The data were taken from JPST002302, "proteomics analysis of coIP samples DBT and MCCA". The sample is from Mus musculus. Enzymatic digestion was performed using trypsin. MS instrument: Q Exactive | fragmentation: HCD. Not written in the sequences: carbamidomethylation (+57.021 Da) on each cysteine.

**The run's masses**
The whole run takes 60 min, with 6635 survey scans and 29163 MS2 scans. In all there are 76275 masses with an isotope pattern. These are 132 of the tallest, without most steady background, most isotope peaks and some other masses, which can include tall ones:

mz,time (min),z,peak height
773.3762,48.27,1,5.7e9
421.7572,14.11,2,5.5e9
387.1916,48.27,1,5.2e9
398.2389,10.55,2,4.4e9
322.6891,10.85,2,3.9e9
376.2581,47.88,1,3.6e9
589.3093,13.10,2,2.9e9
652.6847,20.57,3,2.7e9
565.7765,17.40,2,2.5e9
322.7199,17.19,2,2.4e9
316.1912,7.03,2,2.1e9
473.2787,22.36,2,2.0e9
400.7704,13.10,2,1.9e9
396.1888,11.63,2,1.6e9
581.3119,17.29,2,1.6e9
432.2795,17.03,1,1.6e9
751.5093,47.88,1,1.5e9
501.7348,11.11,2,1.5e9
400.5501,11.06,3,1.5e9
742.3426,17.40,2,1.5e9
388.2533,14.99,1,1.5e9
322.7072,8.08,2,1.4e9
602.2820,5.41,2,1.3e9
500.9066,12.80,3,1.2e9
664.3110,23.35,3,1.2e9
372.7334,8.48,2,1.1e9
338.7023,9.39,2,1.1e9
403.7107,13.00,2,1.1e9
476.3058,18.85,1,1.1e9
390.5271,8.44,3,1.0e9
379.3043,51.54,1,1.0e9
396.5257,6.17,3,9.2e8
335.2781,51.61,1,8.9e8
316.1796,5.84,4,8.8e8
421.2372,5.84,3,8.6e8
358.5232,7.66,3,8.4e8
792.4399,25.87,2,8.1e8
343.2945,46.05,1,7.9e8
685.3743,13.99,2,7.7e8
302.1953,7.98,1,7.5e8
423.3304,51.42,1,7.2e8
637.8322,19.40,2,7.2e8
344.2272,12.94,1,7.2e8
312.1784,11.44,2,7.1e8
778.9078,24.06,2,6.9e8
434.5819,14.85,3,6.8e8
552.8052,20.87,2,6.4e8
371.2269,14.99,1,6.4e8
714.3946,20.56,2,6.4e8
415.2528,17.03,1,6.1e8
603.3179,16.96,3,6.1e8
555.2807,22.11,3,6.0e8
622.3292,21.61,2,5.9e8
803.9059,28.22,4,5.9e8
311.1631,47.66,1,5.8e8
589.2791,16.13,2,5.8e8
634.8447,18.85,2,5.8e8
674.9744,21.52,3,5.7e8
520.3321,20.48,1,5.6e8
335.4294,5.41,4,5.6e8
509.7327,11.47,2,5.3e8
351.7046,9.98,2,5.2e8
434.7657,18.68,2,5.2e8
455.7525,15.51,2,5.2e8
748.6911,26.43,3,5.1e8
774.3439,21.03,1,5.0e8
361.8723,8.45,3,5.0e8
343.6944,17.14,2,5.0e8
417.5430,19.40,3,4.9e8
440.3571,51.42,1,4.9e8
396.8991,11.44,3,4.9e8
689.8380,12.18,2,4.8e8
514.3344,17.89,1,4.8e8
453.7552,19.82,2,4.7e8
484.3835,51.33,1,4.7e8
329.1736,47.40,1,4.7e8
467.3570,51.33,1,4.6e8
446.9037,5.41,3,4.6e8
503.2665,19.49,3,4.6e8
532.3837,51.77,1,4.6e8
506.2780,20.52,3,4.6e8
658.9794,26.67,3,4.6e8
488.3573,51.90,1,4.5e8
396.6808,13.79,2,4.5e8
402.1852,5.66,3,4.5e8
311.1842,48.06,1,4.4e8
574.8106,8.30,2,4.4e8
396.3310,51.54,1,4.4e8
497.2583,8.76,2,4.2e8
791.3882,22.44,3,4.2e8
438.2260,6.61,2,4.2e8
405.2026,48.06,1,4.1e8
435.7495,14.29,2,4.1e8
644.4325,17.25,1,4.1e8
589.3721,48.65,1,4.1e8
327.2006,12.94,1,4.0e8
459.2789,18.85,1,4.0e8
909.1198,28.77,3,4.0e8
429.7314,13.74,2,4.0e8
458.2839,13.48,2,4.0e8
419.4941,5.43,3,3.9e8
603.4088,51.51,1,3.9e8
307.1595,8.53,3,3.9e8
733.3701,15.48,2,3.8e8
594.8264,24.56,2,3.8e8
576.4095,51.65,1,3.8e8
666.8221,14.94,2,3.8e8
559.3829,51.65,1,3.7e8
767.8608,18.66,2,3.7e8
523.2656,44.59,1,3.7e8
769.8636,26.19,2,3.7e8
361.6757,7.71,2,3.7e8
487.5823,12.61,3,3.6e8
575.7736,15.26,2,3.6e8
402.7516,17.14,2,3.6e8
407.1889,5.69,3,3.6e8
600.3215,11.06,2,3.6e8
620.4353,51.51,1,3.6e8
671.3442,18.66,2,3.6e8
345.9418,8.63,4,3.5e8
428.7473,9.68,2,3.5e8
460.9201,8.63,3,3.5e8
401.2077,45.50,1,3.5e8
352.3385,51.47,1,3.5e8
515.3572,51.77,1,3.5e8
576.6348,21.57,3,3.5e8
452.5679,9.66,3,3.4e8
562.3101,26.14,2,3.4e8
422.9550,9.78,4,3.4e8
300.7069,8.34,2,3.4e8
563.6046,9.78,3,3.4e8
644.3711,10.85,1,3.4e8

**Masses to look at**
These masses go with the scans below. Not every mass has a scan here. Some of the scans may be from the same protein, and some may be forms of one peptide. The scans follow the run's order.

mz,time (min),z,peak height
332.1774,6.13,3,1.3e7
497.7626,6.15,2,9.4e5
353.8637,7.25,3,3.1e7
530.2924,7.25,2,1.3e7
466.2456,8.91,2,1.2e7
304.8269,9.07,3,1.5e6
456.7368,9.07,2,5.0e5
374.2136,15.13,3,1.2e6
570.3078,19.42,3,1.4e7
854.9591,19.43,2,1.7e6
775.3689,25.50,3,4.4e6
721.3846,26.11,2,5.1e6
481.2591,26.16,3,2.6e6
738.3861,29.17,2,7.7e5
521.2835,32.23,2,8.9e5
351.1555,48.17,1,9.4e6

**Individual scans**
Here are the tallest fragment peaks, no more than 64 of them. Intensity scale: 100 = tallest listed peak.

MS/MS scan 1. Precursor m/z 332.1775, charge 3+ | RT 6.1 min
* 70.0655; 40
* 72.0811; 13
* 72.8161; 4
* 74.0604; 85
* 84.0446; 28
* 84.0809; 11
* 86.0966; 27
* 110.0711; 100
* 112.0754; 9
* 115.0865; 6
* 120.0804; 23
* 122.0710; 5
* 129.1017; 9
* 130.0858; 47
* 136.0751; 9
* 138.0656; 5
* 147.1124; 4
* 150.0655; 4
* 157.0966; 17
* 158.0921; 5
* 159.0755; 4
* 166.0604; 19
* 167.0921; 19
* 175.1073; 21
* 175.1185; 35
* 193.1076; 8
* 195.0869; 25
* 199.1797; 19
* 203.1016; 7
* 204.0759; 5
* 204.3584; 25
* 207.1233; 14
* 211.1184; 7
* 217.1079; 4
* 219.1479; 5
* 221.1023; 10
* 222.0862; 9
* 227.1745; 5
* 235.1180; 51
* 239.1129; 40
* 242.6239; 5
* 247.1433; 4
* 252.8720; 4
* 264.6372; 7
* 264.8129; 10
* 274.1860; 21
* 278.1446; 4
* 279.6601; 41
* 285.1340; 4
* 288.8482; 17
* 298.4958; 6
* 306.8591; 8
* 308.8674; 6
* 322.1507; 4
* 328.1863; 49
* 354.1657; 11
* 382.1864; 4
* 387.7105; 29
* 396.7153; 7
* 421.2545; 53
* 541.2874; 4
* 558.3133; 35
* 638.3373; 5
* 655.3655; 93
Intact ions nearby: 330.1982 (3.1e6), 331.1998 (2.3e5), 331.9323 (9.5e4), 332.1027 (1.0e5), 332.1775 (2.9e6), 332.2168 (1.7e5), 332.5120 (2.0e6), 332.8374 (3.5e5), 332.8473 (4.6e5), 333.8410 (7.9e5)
Assignments: 110.07 is immonium H, 655.37 is y(5), 74.06 is a(1), 421.25 is y(3), 235.12 is int. HP, 328.19 is y(5)^2, 279.66 is y(4)^2, 70.07 is immonium P, 239.11 is int. TH, 175.12 is y(1), 558.31 is y(4), 120.08 is immonium F, 175.11 is a(2), 274.19 is y(2), 207.12 is int. HP-28, 72.08 is immonium V, 221.10 is int. TH-18, 264.81 is y(6)^3, 396.72 is y(6)^2, 211.12 is int. TH-28, 203.10 is b(2), 298.50 is y(7)^3, 638.34 is y(5)-17, 219.15 is int. FV-28, 158.09 is y(1)-17, 285.13 is int. HF, 247.14 is int. FV, 382.19 is int. PHF, 322.15 is b(3)-18, 541.29 is y(4)-17
Best match: TTHPHFVR
Certainty: 99%
From: Myosin-6 (Myh6, Q02566) (or a close relative)

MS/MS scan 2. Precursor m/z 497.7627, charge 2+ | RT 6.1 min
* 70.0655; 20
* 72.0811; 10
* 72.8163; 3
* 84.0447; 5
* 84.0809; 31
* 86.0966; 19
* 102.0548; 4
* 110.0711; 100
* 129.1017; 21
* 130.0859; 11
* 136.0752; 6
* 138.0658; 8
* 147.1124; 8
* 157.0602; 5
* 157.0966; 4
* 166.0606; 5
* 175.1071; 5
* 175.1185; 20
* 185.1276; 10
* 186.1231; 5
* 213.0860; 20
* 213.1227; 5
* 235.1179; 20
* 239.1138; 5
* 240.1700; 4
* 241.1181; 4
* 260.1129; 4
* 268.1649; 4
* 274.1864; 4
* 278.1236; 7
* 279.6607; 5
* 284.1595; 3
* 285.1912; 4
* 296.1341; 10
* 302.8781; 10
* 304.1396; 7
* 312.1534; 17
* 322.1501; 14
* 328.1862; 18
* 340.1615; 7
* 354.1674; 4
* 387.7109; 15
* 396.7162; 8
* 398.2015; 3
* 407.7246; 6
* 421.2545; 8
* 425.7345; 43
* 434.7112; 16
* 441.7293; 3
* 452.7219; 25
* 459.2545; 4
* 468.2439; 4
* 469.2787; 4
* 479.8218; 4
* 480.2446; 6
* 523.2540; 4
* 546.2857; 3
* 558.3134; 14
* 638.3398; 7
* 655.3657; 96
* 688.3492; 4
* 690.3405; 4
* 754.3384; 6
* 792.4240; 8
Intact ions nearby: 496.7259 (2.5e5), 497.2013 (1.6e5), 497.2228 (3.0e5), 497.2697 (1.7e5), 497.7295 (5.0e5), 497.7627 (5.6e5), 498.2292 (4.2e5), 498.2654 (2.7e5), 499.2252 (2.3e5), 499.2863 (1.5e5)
The same neutral mass as scan 1, at another charge and at about the same time. Shared peaks include scan 1's y(1), y(2), y(3), y(4), y(4)^2, y(5), y(5)^2 and y(6)^2.
Assignments: 110.07 is immonium H, 655.37 is y(5), 70.07 is immonium P, 235.12 is int. HP, 175.12 is y(1), 328.19 is y(5)^2, 322.15 is b(3)-18, 558.31 is y(4), 72.08 is immonium V, 421.25 is y(3), 396.72 is y(6)^2, 792.42 is y(6), 340.16 is b(3), 638.34 is y(5)-17, 279.66 is y(4)^2, 239.11 is int. TH, 175.11 is a(2), 274.19 is y(2)
Best match: TTHPHFVR
Certainty: 99%
From: Myosin-6 (Myh6, Q02566) (or a close relative)

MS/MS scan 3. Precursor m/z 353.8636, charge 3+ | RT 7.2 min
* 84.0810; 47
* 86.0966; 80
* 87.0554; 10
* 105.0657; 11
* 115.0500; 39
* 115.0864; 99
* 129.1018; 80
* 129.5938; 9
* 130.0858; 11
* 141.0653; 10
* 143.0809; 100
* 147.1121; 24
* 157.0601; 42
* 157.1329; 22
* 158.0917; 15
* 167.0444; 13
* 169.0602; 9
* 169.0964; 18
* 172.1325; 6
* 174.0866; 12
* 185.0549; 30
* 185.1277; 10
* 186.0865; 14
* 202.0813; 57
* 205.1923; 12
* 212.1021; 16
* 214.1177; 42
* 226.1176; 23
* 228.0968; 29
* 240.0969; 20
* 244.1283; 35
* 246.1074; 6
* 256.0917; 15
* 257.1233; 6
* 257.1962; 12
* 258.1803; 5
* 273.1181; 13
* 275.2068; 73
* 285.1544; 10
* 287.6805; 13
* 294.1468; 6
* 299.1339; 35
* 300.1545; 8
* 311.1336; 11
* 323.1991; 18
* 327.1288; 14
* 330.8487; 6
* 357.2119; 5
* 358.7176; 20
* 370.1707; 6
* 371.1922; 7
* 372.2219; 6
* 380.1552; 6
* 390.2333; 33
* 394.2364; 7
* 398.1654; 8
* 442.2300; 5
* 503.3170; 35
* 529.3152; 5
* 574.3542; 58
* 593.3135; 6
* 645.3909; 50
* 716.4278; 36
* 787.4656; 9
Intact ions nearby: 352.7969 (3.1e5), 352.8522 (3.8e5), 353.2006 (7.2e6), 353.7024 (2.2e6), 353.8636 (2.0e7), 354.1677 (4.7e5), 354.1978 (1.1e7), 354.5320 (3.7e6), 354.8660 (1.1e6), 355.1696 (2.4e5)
Assignments: 143.08 is int. AA, 115.09 is int. AA-28, 129.10 is y(1)-18, 86.10 is immonium L/I, 275.21 is y(2), 574.35 is y(5), 202.08 is b(2), 645.39 is y(6), 84.08 is immonium K-17, 214.12 is int. AAA, 716.43 is y(7), 503.32 is y(4), 244.13 is int. DK, 390.23 is y(3), 185.05 is b(2)-17, 147.11 is y(1), 157.13 is int. AL-28, 358.72 is y(7)^2, 323.20 is y(6)^2, 158.09 is int. NA-28, 256.09 is b(3)-17, 186.09 is int. NA, 327.13 is b(4)-17, 287.68 is y(5)^2, 273.12 is b(3), 174.09 is a(2), 257.20 is y(2)-18, 130.09 is y(1)-17, 185.13 is int. AL, 285.15 is int. AAAA, 87.06 is immonium N, 787.47 is y(8), 129.59 is y(2)-17^2, 300.15 is int. ALD, 398.17 is b(5)-17, 371.19 is int. AALD, 394.24 is y(8)^2, 257.12 is int. NAA, 372.22 is y(3)-18, 357.21 is int. LDK, 258.18 is y(2)-17
Best match: SNAAAAALDKK
Certainty: 99%
From: Myosin-6 (Myh6, Q02566) (or a close relative)

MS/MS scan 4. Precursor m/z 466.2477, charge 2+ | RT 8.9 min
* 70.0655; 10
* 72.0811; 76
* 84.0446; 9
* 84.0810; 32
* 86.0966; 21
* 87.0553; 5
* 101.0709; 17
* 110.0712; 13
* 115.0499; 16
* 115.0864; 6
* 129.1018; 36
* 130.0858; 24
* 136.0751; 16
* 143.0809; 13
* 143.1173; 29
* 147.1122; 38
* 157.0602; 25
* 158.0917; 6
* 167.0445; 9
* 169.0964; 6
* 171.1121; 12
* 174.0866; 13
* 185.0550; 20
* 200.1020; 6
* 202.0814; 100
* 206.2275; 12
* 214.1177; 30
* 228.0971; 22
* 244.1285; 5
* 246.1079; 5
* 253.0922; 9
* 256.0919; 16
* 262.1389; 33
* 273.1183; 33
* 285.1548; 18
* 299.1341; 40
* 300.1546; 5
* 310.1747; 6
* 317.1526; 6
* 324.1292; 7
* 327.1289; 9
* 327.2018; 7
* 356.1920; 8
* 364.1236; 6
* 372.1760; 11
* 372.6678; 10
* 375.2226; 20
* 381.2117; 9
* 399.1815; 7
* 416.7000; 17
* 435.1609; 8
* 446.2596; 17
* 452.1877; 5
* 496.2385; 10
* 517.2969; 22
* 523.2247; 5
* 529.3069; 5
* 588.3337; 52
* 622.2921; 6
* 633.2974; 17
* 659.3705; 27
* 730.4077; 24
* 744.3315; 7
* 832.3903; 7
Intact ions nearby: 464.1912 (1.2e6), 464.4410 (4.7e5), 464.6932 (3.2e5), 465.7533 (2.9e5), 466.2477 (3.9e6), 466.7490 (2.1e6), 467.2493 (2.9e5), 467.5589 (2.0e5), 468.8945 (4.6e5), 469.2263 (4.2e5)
Relative to scan 3, this peptide measures about 128.09 Da lighter. The peaks in common include scan 3's b(2), b(3) and y(1). Shifted by that mass: that scan's y(3) to 262.14 (y(2) here), y(4) to 375.22 (y(3) here), y(5) to 446.26 (y(4) here), y(6) to 517.30 (y(5) here), y(7) to 588.33 (y(6) here).
Assignments: 202.08 is b(2), 588.33 is y(6), 147.11 is y(1), 129.10 is y(1)-18, 262.14 is y(2), 273.12 is b(3), 84.08 is immonium K-17, 214.12 is int. AAA, 659.37 is y(7), 730.41 is y(8), 130.09 is y(1)-17, 517.30 is y(5), 86.10 is immonium L/I, 185.06 is b(2)-17, 375.22 is y(3), 285.15 is int. AAAA, 446.26 is y(4), 256.09 is b(3)-17, 143.08 is int. AA, 174.09 is a(2), 327.13 is b(4)-17, 327.20 is int. AAAL, 115.09 is int. AA-28, 87.06 is immonium N, 300.15 is int. ALD, 244.13 is y(2)-18
Best match: SNAAAAALDK
Certainty: 90%
From: Myosin-6 (Myh6, Q02566) (or a close relative)

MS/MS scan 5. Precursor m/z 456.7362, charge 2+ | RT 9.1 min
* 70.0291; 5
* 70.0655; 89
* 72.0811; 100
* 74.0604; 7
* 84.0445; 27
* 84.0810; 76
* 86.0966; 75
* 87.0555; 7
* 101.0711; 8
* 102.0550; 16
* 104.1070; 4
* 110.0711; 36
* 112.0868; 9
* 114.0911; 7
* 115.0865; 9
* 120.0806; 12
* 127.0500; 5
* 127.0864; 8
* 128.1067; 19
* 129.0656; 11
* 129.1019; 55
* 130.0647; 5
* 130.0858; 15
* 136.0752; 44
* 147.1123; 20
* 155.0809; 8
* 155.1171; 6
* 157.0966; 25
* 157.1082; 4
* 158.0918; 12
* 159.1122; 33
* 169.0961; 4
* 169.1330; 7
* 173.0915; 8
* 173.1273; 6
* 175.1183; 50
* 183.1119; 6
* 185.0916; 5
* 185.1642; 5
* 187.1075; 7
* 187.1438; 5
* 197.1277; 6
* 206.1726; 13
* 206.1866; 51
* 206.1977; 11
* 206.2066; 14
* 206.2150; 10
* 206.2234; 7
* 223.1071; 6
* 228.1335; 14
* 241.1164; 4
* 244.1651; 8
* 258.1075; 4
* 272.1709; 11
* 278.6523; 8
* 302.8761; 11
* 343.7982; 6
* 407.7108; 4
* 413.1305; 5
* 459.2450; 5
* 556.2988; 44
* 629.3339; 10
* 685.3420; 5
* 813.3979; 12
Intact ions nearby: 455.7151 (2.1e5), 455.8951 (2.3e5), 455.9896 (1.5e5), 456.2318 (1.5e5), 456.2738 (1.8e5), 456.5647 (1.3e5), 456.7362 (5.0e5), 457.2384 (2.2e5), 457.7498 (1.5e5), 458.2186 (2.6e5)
Assignments: 72.08 is immonium V, 70.07 is immonium P, 129.10 is a(2), 175.12 is y(1), 556.30 is y(4), 110.07 is immonium H, 84.04 is immonium E-18, 157.10 is b(2), 102.06 is immonium E, 228.13 is b(3), 120.08 is immonium F, 158.09 is y(1)-17, 813.40 is y(7), 129.07 is int. GA, 112.09 is immonium R-17, 278.65 is y(4)^2, 101.07 is int. GA-28, 685.34 is y(5), 459.25 is y(3), 258.11 is int. GAE, 157.11 is y(1)-18
Best match: VGAEPFHR
Certainty: 99%
From: Serine dehydratase-like (Sdsl, Q8R238)

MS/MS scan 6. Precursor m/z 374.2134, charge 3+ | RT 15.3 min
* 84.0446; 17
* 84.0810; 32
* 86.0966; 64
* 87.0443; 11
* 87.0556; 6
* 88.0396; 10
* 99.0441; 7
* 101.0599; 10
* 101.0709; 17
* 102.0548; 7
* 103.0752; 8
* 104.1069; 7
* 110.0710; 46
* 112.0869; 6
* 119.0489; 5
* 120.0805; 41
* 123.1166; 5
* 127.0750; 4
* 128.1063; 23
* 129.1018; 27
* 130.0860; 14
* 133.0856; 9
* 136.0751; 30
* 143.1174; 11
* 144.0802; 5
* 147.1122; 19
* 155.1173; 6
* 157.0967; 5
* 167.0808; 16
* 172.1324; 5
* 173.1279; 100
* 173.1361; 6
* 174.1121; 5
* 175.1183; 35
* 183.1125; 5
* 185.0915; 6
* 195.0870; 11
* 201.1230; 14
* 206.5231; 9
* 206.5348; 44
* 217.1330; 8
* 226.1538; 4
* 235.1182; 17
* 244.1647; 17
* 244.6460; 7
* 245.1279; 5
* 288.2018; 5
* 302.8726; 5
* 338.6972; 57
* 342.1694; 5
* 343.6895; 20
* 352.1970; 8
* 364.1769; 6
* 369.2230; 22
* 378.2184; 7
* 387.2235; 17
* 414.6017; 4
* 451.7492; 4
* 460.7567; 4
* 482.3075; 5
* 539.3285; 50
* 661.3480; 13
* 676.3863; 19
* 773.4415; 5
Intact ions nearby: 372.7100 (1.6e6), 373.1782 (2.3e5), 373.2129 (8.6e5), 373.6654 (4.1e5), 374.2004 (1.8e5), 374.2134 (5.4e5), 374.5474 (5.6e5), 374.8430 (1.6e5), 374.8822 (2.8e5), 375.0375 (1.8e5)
Assignments: 173.13 is a(2), 86.10 is immonium L/I, 338.70 is y(6)^2, 539.33 is y(5), 110.07 is immonium H, 120.08 is immonium F, 175.12 is y(1), 369.22 is y(3), 676.39 is y(6), 235.12 is int. PH, 387.22 is y(7)^2, 201.12 is b(2), 195.09 is int. HG, 352.20 is y(3)-17, 217.13 is int. FP-28, 112.09 is immonium R-17, 773.44 is y(7), 245.13 is int. FP, 482.31 is y(4), 183.11 is b(2)-18, 460.76 is y(8)^2
Best match: TVFPHGLPPR
Certainty: 99%
From: Small ribosomal subunit protein mS29 (Dap3, Q9ER88)

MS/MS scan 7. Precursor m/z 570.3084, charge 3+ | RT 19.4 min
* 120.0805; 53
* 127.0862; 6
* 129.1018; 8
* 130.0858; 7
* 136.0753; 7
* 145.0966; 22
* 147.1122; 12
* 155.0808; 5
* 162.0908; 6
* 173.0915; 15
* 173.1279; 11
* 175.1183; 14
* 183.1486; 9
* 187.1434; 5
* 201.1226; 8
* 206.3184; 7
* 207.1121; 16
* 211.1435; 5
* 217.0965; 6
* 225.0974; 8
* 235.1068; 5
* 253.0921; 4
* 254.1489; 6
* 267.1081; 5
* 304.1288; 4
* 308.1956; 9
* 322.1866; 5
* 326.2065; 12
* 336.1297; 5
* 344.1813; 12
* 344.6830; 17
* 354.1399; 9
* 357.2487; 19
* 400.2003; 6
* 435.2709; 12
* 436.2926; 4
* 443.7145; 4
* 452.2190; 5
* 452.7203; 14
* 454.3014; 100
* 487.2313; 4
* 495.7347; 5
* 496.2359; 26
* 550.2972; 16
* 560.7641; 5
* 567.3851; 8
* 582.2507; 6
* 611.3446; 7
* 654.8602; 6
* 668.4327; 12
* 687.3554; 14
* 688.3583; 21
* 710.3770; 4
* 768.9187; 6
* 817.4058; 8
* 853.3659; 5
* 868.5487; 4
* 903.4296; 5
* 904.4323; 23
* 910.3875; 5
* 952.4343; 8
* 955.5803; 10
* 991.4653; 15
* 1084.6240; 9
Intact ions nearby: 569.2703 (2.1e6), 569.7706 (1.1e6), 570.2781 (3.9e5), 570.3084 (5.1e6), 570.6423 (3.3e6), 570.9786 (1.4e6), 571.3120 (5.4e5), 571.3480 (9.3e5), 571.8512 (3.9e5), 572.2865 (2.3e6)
Assignments: 454.30 is y(4), 145.10 is a(2), 357.25 is y(3), 173.09 is b(2), 147.11 is y(1), 326.21 is y(6)-17^2, 668.43 is y(6), 955.58 is y(9), 354.14 is int. ESH, 308.20 is int. LPP, 1084.62 is y(10), 567.39 is y(5), 129.10 is y(1)-18, 130.09 is y(1)-17, 611.34 is y(11)^2, 654.86 is y(12)^2, 254.15 is b(3)-18, 768.92 is y(14)^2, 910.39 is b(9)-18, 155.08 is b(2)-18, 336.13 is int. ESH-18, 710.38 is y(13)-18^2, 868.55 is y(8), 436.29 is y(4)-18
Best match: ATVESHESSLTLPPIK
Certainty: 99%
From: [Pyruvate dehydrogenase (acetyl-transferring)] kinase isozyme 2, mitochondrial (Pdk2, Q9JK42)

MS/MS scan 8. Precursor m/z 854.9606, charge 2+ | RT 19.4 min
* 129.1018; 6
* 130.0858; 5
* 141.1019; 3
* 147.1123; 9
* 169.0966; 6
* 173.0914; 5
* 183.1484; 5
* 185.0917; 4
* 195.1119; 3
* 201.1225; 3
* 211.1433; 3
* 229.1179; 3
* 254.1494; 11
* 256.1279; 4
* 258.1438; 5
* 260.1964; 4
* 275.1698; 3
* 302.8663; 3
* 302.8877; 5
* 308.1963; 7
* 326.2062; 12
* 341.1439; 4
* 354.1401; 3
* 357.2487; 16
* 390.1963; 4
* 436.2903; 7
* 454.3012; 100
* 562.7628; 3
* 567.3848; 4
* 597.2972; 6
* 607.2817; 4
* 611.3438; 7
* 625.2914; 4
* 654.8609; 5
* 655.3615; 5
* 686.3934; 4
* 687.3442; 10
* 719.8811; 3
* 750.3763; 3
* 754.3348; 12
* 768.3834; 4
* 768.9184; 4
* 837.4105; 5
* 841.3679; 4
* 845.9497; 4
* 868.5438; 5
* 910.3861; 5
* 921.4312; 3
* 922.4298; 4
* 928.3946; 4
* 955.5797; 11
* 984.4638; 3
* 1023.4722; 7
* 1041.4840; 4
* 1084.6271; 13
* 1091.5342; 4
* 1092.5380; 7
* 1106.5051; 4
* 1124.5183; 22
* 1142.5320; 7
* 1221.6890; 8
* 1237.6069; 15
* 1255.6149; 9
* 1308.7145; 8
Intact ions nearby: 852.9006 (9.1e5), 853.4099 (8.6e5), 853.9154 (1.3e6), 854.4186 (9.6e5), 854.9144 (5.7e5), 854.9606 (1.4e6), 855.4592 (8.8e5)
Same neutral mass as scan 7, at another charge and at about the same time. The peaks in common include that scan's y(4), y(5), y(8), y(9), y(10), y(11)^2, y(12)^2 and y(14)^2.
Assignments: 454.30 is y(4), 1124.52 is b(11)-18, 357.25 is y(3), 1237.61 is b(12)-18, 1084.63 is y(10), 754.33 is b(7), 955.58 is y(9), 254.15 is b(3)-18, 147.11 is y(1), 1255.61 is b(12), 1221.69 is y(11), 1308.71 is y(12), 1142.53 is b(11), 436.29 is y(4)-18, 1023.47 is b(10)-18, 611.34 is y(11)^2, 308.20 is int. LPP, 129.10 is y(1)-18, 597.30 is a(6), 655.36 is y(12)^2 isotope, 654.86 is y(12)^2, 910.39 is b(9)-18, 183.15 is int. LP-28, 130.09 is y(1)-17, 173.09 is b(2), 868.54 is y(8), 607.28 is b(6)-18, 928.39 is b(9), 768.92 is y(14)^2, 1041.48 is b(10), 260.20 is y(2), 845.95 is parent-18^2, 625.29 is b(6), 567.38 is y(5), 841.37 is b(8), 562.76 is b(11)-18^2, 354.14 is int. ESH, 211.14 is int. LP, 195.11 is int. PP, 229.12 is int. VE, 201.12 is int. TV
Best match: ATVESHESSLTLPPIK
Certainty: 99%
From: [Pyruvate dehydrogenase (acetyl-transferring)] kinase isozyme 2, mitochondrial (Pdk2, Q9JK42)

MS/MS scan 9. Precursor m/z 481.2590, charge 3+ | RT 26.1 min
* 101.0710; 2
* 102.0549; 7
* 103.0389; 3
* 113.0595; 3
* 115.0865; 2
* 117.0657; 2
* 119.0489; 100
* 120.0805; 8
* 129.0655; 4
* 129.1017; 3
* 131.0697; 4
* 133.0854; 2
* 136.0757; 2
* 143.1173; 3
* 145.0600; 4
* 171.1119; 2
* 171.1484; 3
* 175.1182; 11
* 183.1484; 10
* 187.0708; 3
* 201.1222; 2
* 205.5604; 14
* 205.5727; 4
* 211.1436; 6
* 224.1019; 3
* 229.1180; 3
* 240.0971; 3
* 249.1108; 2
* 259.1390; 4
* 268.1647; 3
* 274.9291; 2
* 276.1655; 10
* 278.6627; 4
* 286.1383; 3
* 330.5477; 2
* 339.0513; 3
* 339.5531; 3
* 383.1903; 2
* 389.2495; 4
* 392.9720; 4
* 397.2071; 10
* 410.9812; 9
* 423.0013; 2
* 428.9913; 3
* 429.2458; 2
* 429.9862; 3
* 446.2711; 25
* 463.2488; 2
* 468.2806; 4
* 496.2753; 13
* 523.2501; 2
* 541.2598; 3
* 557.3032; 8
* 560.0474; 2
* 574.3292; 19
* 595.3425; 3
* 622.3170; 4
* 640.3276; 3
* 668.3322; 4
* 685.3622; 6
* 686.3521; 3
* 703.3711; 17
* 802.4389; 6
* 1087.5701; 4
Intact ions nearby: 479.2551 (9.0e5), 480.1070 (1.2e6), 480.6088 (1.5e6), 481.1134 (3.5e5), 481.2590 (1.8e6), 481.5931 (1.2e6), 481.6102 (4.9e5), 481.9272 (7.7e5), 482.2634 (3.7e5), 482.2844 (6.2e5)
Assignments: 446.27 is y(4), 574.33 is y(5), 703.37 is y(6), 496.28 is int. PLGEV, 175.12 is y(1), 397.21 is int. PLGE, 276.17 is y(2), 557.30 is y(5)-17, 102.05 is immonium E, 685.36 is y(6)-18, 802.44 is y(7), 259.14 is y(2)-17, 622.32 is b(7)-18, 1087.57 is y(10), 389.25 is y(3), 145.06 is b(2), 278.66 is y(5)-18^2, 268.16 is int. PLG, 286.14 is int. GEV, 224.10 is b(3)-18, 595.34 is int. PLGEVV, 541.26 is b(6), 640.33 is b(7), 101.07 is immonium Q, 523.25 is b(6)-18, 117.07 is a(2), 429.25 is y(4)-17
Best match: GSPLGEVVEQGLTR
Certainty: 99%
From: Small ribosomal subunit protein mS29 (Dap3, Q9ER88)

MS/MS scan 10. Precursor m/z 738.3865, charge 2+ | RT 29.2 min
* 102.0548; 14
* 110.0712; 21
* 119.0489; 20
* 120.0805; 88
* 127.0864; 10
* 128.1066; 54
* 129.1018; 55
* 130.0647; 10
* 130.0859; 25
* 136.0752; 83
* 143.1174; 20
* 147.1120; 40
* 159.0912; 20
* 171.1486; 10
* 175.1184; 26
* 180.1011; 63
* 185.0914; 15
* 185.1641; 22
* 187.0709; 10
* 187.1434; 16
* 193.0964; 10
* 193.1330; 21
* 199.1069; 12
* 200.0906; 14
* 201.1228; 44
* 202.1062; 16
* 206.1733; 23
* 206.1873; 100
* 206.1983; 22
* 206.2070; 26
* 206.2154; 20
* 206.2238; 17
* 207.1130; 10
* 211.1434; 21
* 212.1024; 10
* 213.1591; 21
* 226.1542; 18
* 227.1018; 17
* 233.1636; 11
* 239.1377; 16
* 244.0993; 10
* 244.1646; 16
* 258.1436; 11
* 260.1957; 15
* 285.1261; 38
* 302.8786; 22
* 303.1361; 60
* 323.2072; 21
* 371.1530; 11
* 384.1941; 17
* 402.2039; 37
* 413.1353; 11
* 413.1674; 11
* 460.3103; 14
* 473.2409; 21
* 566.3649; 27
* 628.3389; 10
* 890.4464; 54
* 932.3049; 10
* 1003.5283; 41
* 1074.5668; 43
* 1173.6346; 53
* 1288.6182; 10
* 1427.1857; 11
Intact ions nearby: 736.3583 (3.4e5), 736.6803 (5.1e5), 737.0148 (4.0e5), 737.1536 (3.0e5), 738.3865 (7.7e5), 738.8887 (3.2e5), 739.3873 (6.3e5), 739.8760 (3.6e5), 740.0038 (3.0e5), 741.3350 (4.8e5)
Assignments: 303.14 is b(2), 129.10 is y(1)-18, 890.45 is y(8), 128.11 is a(1), 1173.63 is y(11), 1074.57 is y(10), 1003.53 is y(9), 147.11 is y(1), 285.13 is b(2)-18, 402.20 is b(3), 130.09 is y(1)-17, 473.24 is b(4), 384.19 is b(3)-18, 239.14 is b(2)-64, 260.20 is y(2), 102.05 is immonium E, 460.31 is y(4)
Best match: (+42.01)-IM(+15.99)VALGEEDLSIK
Certainty: 75%
From: [Pyruvate dehydrogenase (acetyl-transferring)] kinase isozyme 2, mitochondrial (Pdk2, Q9JK42), if the peptide is right

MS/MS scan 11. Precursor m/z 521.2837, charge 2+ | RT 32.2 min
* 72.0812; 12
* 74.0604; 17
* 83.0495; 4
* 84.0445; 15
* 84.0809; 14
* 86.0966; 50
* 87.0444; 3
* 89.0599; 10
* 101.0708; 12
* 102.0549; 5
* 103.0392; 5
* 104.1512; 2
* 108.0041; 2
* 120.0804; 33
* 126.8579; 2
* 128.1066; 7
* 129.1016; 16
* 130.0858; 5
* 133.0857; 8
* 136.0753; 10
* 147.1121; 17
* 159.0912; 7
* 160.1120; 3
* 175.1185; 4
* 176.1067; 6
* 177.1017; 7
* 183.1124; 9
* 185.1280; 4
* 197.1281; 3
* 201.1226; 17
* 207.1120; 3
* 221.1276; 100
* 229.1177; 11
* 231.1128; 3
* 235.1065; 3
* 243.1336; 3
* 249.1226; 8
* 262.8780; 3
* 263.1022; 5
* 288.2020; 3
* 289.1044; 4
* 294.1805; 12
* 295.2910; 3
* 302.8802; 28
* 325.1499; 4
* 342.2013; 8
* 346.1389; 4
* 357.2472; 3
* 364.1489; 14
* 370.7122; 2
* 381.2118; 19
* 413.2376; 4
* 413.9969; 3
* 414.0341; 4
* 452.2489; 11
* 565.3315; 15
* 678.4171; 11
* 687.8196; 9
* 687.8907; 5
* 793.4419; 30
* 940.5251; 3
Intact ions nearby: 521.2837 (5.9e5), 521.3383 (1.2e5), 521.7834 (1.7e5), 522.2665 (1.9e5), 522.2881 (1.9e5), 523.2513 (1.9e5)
Assignments: 221.13 is a(2), 86.10 is immonium L/I, 120.08 is immonium F, 793.44 is y(7), 381.21 is y(3), 201.12 is int. DI-28, 147.11 is y(1), 74.06 is a(1), 129.10 is y(1)-18, 565.33 is y(5), 364.15 is b(3), 84.08 is immonium K-17, 294.18 is y(2), 452.25 is y(4), 229.12 is int. DI, 678.42 is y(6), 342.20 is int. DIL, 249.12 is b(2), 263.10 is int. FD, 130.09 is y(1)-17, 413.24 is int. DILA, 185.13 is int. LA, 346.14 is b(3)-18, 235.11 is int. SF, 231.11 is b(2)-18, 207.11 is int. SF-28
Best match: TFDILASFK
Certainty: 99%
From: NK13 (Serpinb6b, O08804)

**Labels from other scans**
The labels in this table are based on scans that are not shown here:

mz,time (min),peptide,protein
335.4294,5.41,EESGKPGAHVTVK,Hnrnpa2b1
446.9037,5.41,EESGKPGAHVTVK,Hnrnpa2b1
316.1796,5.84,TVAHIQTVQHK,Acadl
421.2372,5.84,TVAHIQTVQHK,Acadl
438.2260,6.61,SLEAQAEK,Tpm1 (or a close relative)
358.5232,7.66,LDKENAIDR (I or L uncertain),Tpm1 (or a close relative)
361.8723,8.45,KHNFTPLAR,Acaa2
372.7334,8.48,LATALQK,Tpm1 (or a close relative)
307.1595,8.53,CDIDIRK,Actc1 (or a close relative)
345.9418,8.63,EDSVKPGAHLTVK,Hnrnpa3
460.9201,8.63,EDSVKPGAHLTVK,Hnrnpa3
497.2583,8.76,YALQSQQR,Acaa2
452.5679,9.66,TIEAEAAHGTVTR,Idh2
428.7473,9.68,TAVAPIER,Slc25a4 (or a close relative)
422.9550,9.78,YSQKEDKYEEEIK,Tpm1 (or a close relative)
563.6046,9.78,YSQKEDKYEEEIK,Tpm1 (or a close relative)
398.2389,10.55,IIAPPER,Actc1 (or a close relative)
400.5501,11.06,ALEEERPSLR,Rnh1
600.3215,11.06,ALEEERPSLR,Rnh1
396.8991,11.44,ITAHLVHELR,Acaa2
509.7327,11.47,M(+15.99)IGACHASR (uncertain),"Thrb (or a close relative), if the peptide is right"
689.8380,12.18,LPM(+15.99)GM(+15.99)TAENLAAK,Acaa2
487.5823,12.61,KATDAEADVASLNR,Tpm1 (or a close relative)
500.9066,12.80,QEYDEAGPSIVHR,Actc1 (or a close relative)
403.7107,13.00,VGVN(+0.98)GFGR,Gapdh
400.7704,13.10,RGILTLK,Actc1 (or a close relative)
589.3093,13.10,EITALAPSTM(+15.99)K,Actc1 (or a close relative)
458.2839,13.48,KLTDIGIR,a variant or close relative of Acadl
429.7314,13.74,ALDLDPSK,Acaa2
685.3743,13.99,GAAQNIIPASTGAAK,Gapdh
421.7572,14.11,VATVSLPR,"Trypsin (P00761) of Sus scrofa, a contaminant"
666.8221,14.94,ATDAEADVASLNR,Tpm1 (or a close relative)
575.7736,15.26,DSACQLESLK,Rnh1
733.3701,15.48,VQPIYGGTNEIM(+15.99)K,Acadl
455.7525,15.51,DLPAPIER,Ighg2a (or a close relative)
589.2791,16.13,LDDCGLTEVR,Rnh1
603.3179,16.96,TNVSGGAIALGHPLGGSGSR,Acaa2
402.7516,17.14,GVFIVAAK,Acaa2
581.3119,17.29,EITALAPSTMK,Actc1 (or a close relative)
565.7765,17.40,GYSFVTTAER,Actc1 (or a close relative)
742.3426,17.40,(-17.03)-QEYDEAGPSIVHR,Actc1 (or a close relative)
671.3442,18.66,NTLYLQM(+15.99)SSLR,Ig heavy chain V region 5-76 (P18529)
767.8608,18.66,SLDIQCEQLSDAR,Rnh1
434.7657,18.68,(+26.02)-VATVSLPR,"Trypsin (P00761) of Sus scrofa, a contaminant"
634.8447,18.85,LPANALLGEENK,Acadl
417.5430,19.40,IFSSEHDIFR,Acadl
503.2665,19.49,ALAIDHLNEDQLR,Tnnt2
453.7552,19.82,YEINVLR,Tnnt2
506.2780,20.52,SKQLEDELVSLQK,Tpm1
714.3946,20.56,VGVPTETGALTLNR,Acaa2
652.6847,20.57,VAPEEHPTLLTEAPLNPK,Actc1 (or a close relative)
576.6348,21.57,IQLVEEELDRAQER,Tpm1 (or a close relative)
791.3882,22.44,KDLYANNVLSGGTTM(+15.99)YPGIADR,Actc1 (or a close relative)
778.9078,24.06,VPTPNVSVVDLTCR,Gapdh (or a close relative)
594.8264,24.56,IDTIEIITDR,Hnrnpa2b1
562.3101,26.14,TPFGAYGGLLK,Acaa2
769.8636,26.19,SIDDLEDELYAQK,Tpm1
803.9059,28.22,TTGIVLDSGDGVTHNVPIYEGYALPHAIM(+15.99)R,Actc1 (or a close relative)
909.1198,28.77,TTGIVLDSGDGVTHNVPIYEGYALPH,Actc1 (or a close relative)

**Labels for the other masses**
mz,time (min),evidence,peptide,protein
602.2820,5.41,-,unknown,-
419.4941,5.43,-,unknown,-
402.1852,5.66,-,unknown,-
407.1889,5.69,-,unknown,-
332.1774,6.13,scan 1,TTHPHFVR,Myh6 (or a close relative)
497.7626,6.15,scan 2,TTHPHFVR,Myh6 (or a close relative)
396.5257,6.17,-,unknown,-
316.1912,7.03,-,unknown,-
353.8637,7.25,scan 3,SNAAAAALDKK,Myh6 (or a close relative)
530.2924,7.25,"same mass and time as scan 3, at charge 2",SNAAAAALDKK,Myh6 (or a close relative)
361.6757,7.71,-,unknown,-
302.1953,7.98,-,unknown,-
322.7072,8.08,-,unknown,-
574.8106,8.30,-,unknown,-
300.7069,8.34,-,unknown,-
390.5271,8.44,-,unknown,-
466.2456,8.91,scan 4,SNAAAAALDK,Myh6 (or a close relative)
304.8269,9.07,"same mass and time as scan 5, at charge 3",VGAEPFHR,Sdsl
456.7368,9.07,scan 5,VGAEPFHR,Sdsl
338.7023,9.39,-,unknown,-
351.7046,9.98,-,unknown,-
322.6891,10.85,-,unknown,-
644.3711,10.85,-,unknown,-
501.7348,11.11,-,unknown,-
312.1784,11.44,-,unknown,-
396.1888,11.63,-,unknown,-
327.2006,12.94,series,"probably an ethoxylated polymer, in a series 44.026 Da apart in neutral mass",-
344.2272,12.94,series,"probably an ethoxylated polymer, in a series 44.026 Da apart in neutral mass",-
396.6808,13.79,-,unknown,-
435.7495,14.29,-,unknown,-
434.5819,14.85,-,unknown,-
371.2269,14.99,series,"probably an ethoxylated polymer, in a series 44.026 Da apart in neutral mass",-
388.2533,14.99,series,"probably an ethoxylated polymer, in a series 44.026 Da apart in neutral mass",-
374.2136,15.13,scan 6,TVFPHGLPPR,Dap3
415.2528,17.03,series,"probably an ethoxylated polymer, in a series 44.026 Da apart in neutral mass",-
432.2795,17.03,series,"probably an ethoxylated polymer, in a series 44.026 Da apart in neutral mass",-
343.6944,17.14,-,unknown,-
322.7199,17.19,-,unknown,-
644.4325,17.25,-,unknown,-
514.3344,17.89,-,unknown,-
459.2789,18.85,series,"probably an ethoxylated polymer, in a series 44.026 Da apart in neutral mass",-
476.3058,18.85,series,"probably an ethoxylated polymer, in a series 44.026 Da apart in neutral mass",-
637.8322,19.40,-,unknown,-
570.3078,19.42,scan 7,ATVESHESSLTLPPIK,Pdk2
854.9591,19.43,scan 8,ATVESHESSLTLPPIK,Pdk2
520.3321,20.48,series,"probably an ethoxylated polymer, in a series 44.026 Da apart in neutral mass",-
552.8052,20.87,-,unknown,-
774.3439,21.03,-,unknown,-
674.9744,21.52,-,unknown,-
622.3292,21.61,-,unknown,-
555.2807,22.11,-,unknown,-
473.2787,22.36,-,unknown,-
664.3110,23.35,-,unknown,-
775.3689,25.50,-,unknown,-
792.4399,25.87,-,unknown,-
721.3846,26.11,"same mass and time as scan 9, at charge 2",GSPLGEVVEQGLTR,Dap3
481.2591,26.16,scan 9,GSPLGEVVEQGLTR,Dap3
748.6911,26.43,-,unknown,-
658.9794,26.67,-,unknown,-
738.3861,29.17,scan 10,(+42.01)-IM(+15.99)VALGEEDLSIK (uncertain),"Pdk2, if the peptide is right"
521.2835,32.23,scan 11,TFDILASFK,Serpinb6b
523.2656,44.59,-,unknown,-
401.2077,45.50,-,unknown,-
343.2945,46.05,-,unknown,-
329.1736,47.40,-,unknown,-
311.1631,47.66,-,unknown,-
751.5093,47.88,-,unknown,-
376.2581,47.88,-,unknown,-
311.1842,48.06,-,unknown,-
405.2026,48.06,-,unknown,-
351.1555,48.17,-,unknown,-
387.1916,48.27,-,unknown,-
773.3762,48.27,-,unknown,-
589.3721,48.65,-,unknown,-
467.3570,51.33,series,"probably an ethoxylated polymer, in a series 44.026 Da apart in neutral mass",-
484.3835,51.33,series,"probably an ethoxylated polymer, in a series 44.026 Da apart in neutral mass",-
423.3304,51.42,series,"probably an ethoxylated polymer, in a series 44.026 Da apart in neutral mass",-
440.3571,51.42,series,"probably an ethoxylated polymer, in a series 44.026 Da apart in neutral mass",-
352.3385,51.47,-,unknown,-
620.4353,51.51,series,"probably an ethoxylated polymer, in a series 44.026 Da apart in neutral mass",-
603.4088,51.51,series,"probably an ethoxylated polymer, in a series 44.026 Da apart in neutral mass",-
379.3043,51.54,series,"probably an ethoxylated polymer, in a series 44.026 Da apart in neutral mass",-
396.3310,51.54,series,"probably an ethoxylated polymer, in a series 44.026 Da apart in neutral mass",-
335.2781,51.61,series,"probably an ethoxylated polymer, in a series 44.026 Da apart in neutral mass",-
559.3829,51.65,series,"probably an ethoxylated polymer, in a series 44.026 Da apart in neutral mass",-
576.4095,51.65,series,"probably an ethoxylated polymer, in a series 44.026 Da apart in neutral mass",-
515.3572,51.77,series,"probably an ethoxylated polymer, in a series 44.026 Da apart in neutral mass",-
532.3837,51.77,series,"probably an ethoxylated polymer, in a series 44.026 Da apart in neutral mass",-
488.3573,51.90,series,"probably an ethoxylated polymer, in a series 44.026 Da apart in neutral mass",-

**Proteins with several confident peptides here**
- Scans 1, 2, 3 and 4: 3 peptides of Myosin-6 (Myh6, Q02566). These scans cover residues 666-673 and 1437-1447 of its 1938 residues. Each could also come from a close relative.
- Scans 6 and 9: 2 peptides of Small ribosomal subunit protein mS29 (Dap3, Q9ER88). These scans cover residues 70-79 and 212-225 of its 391 residues.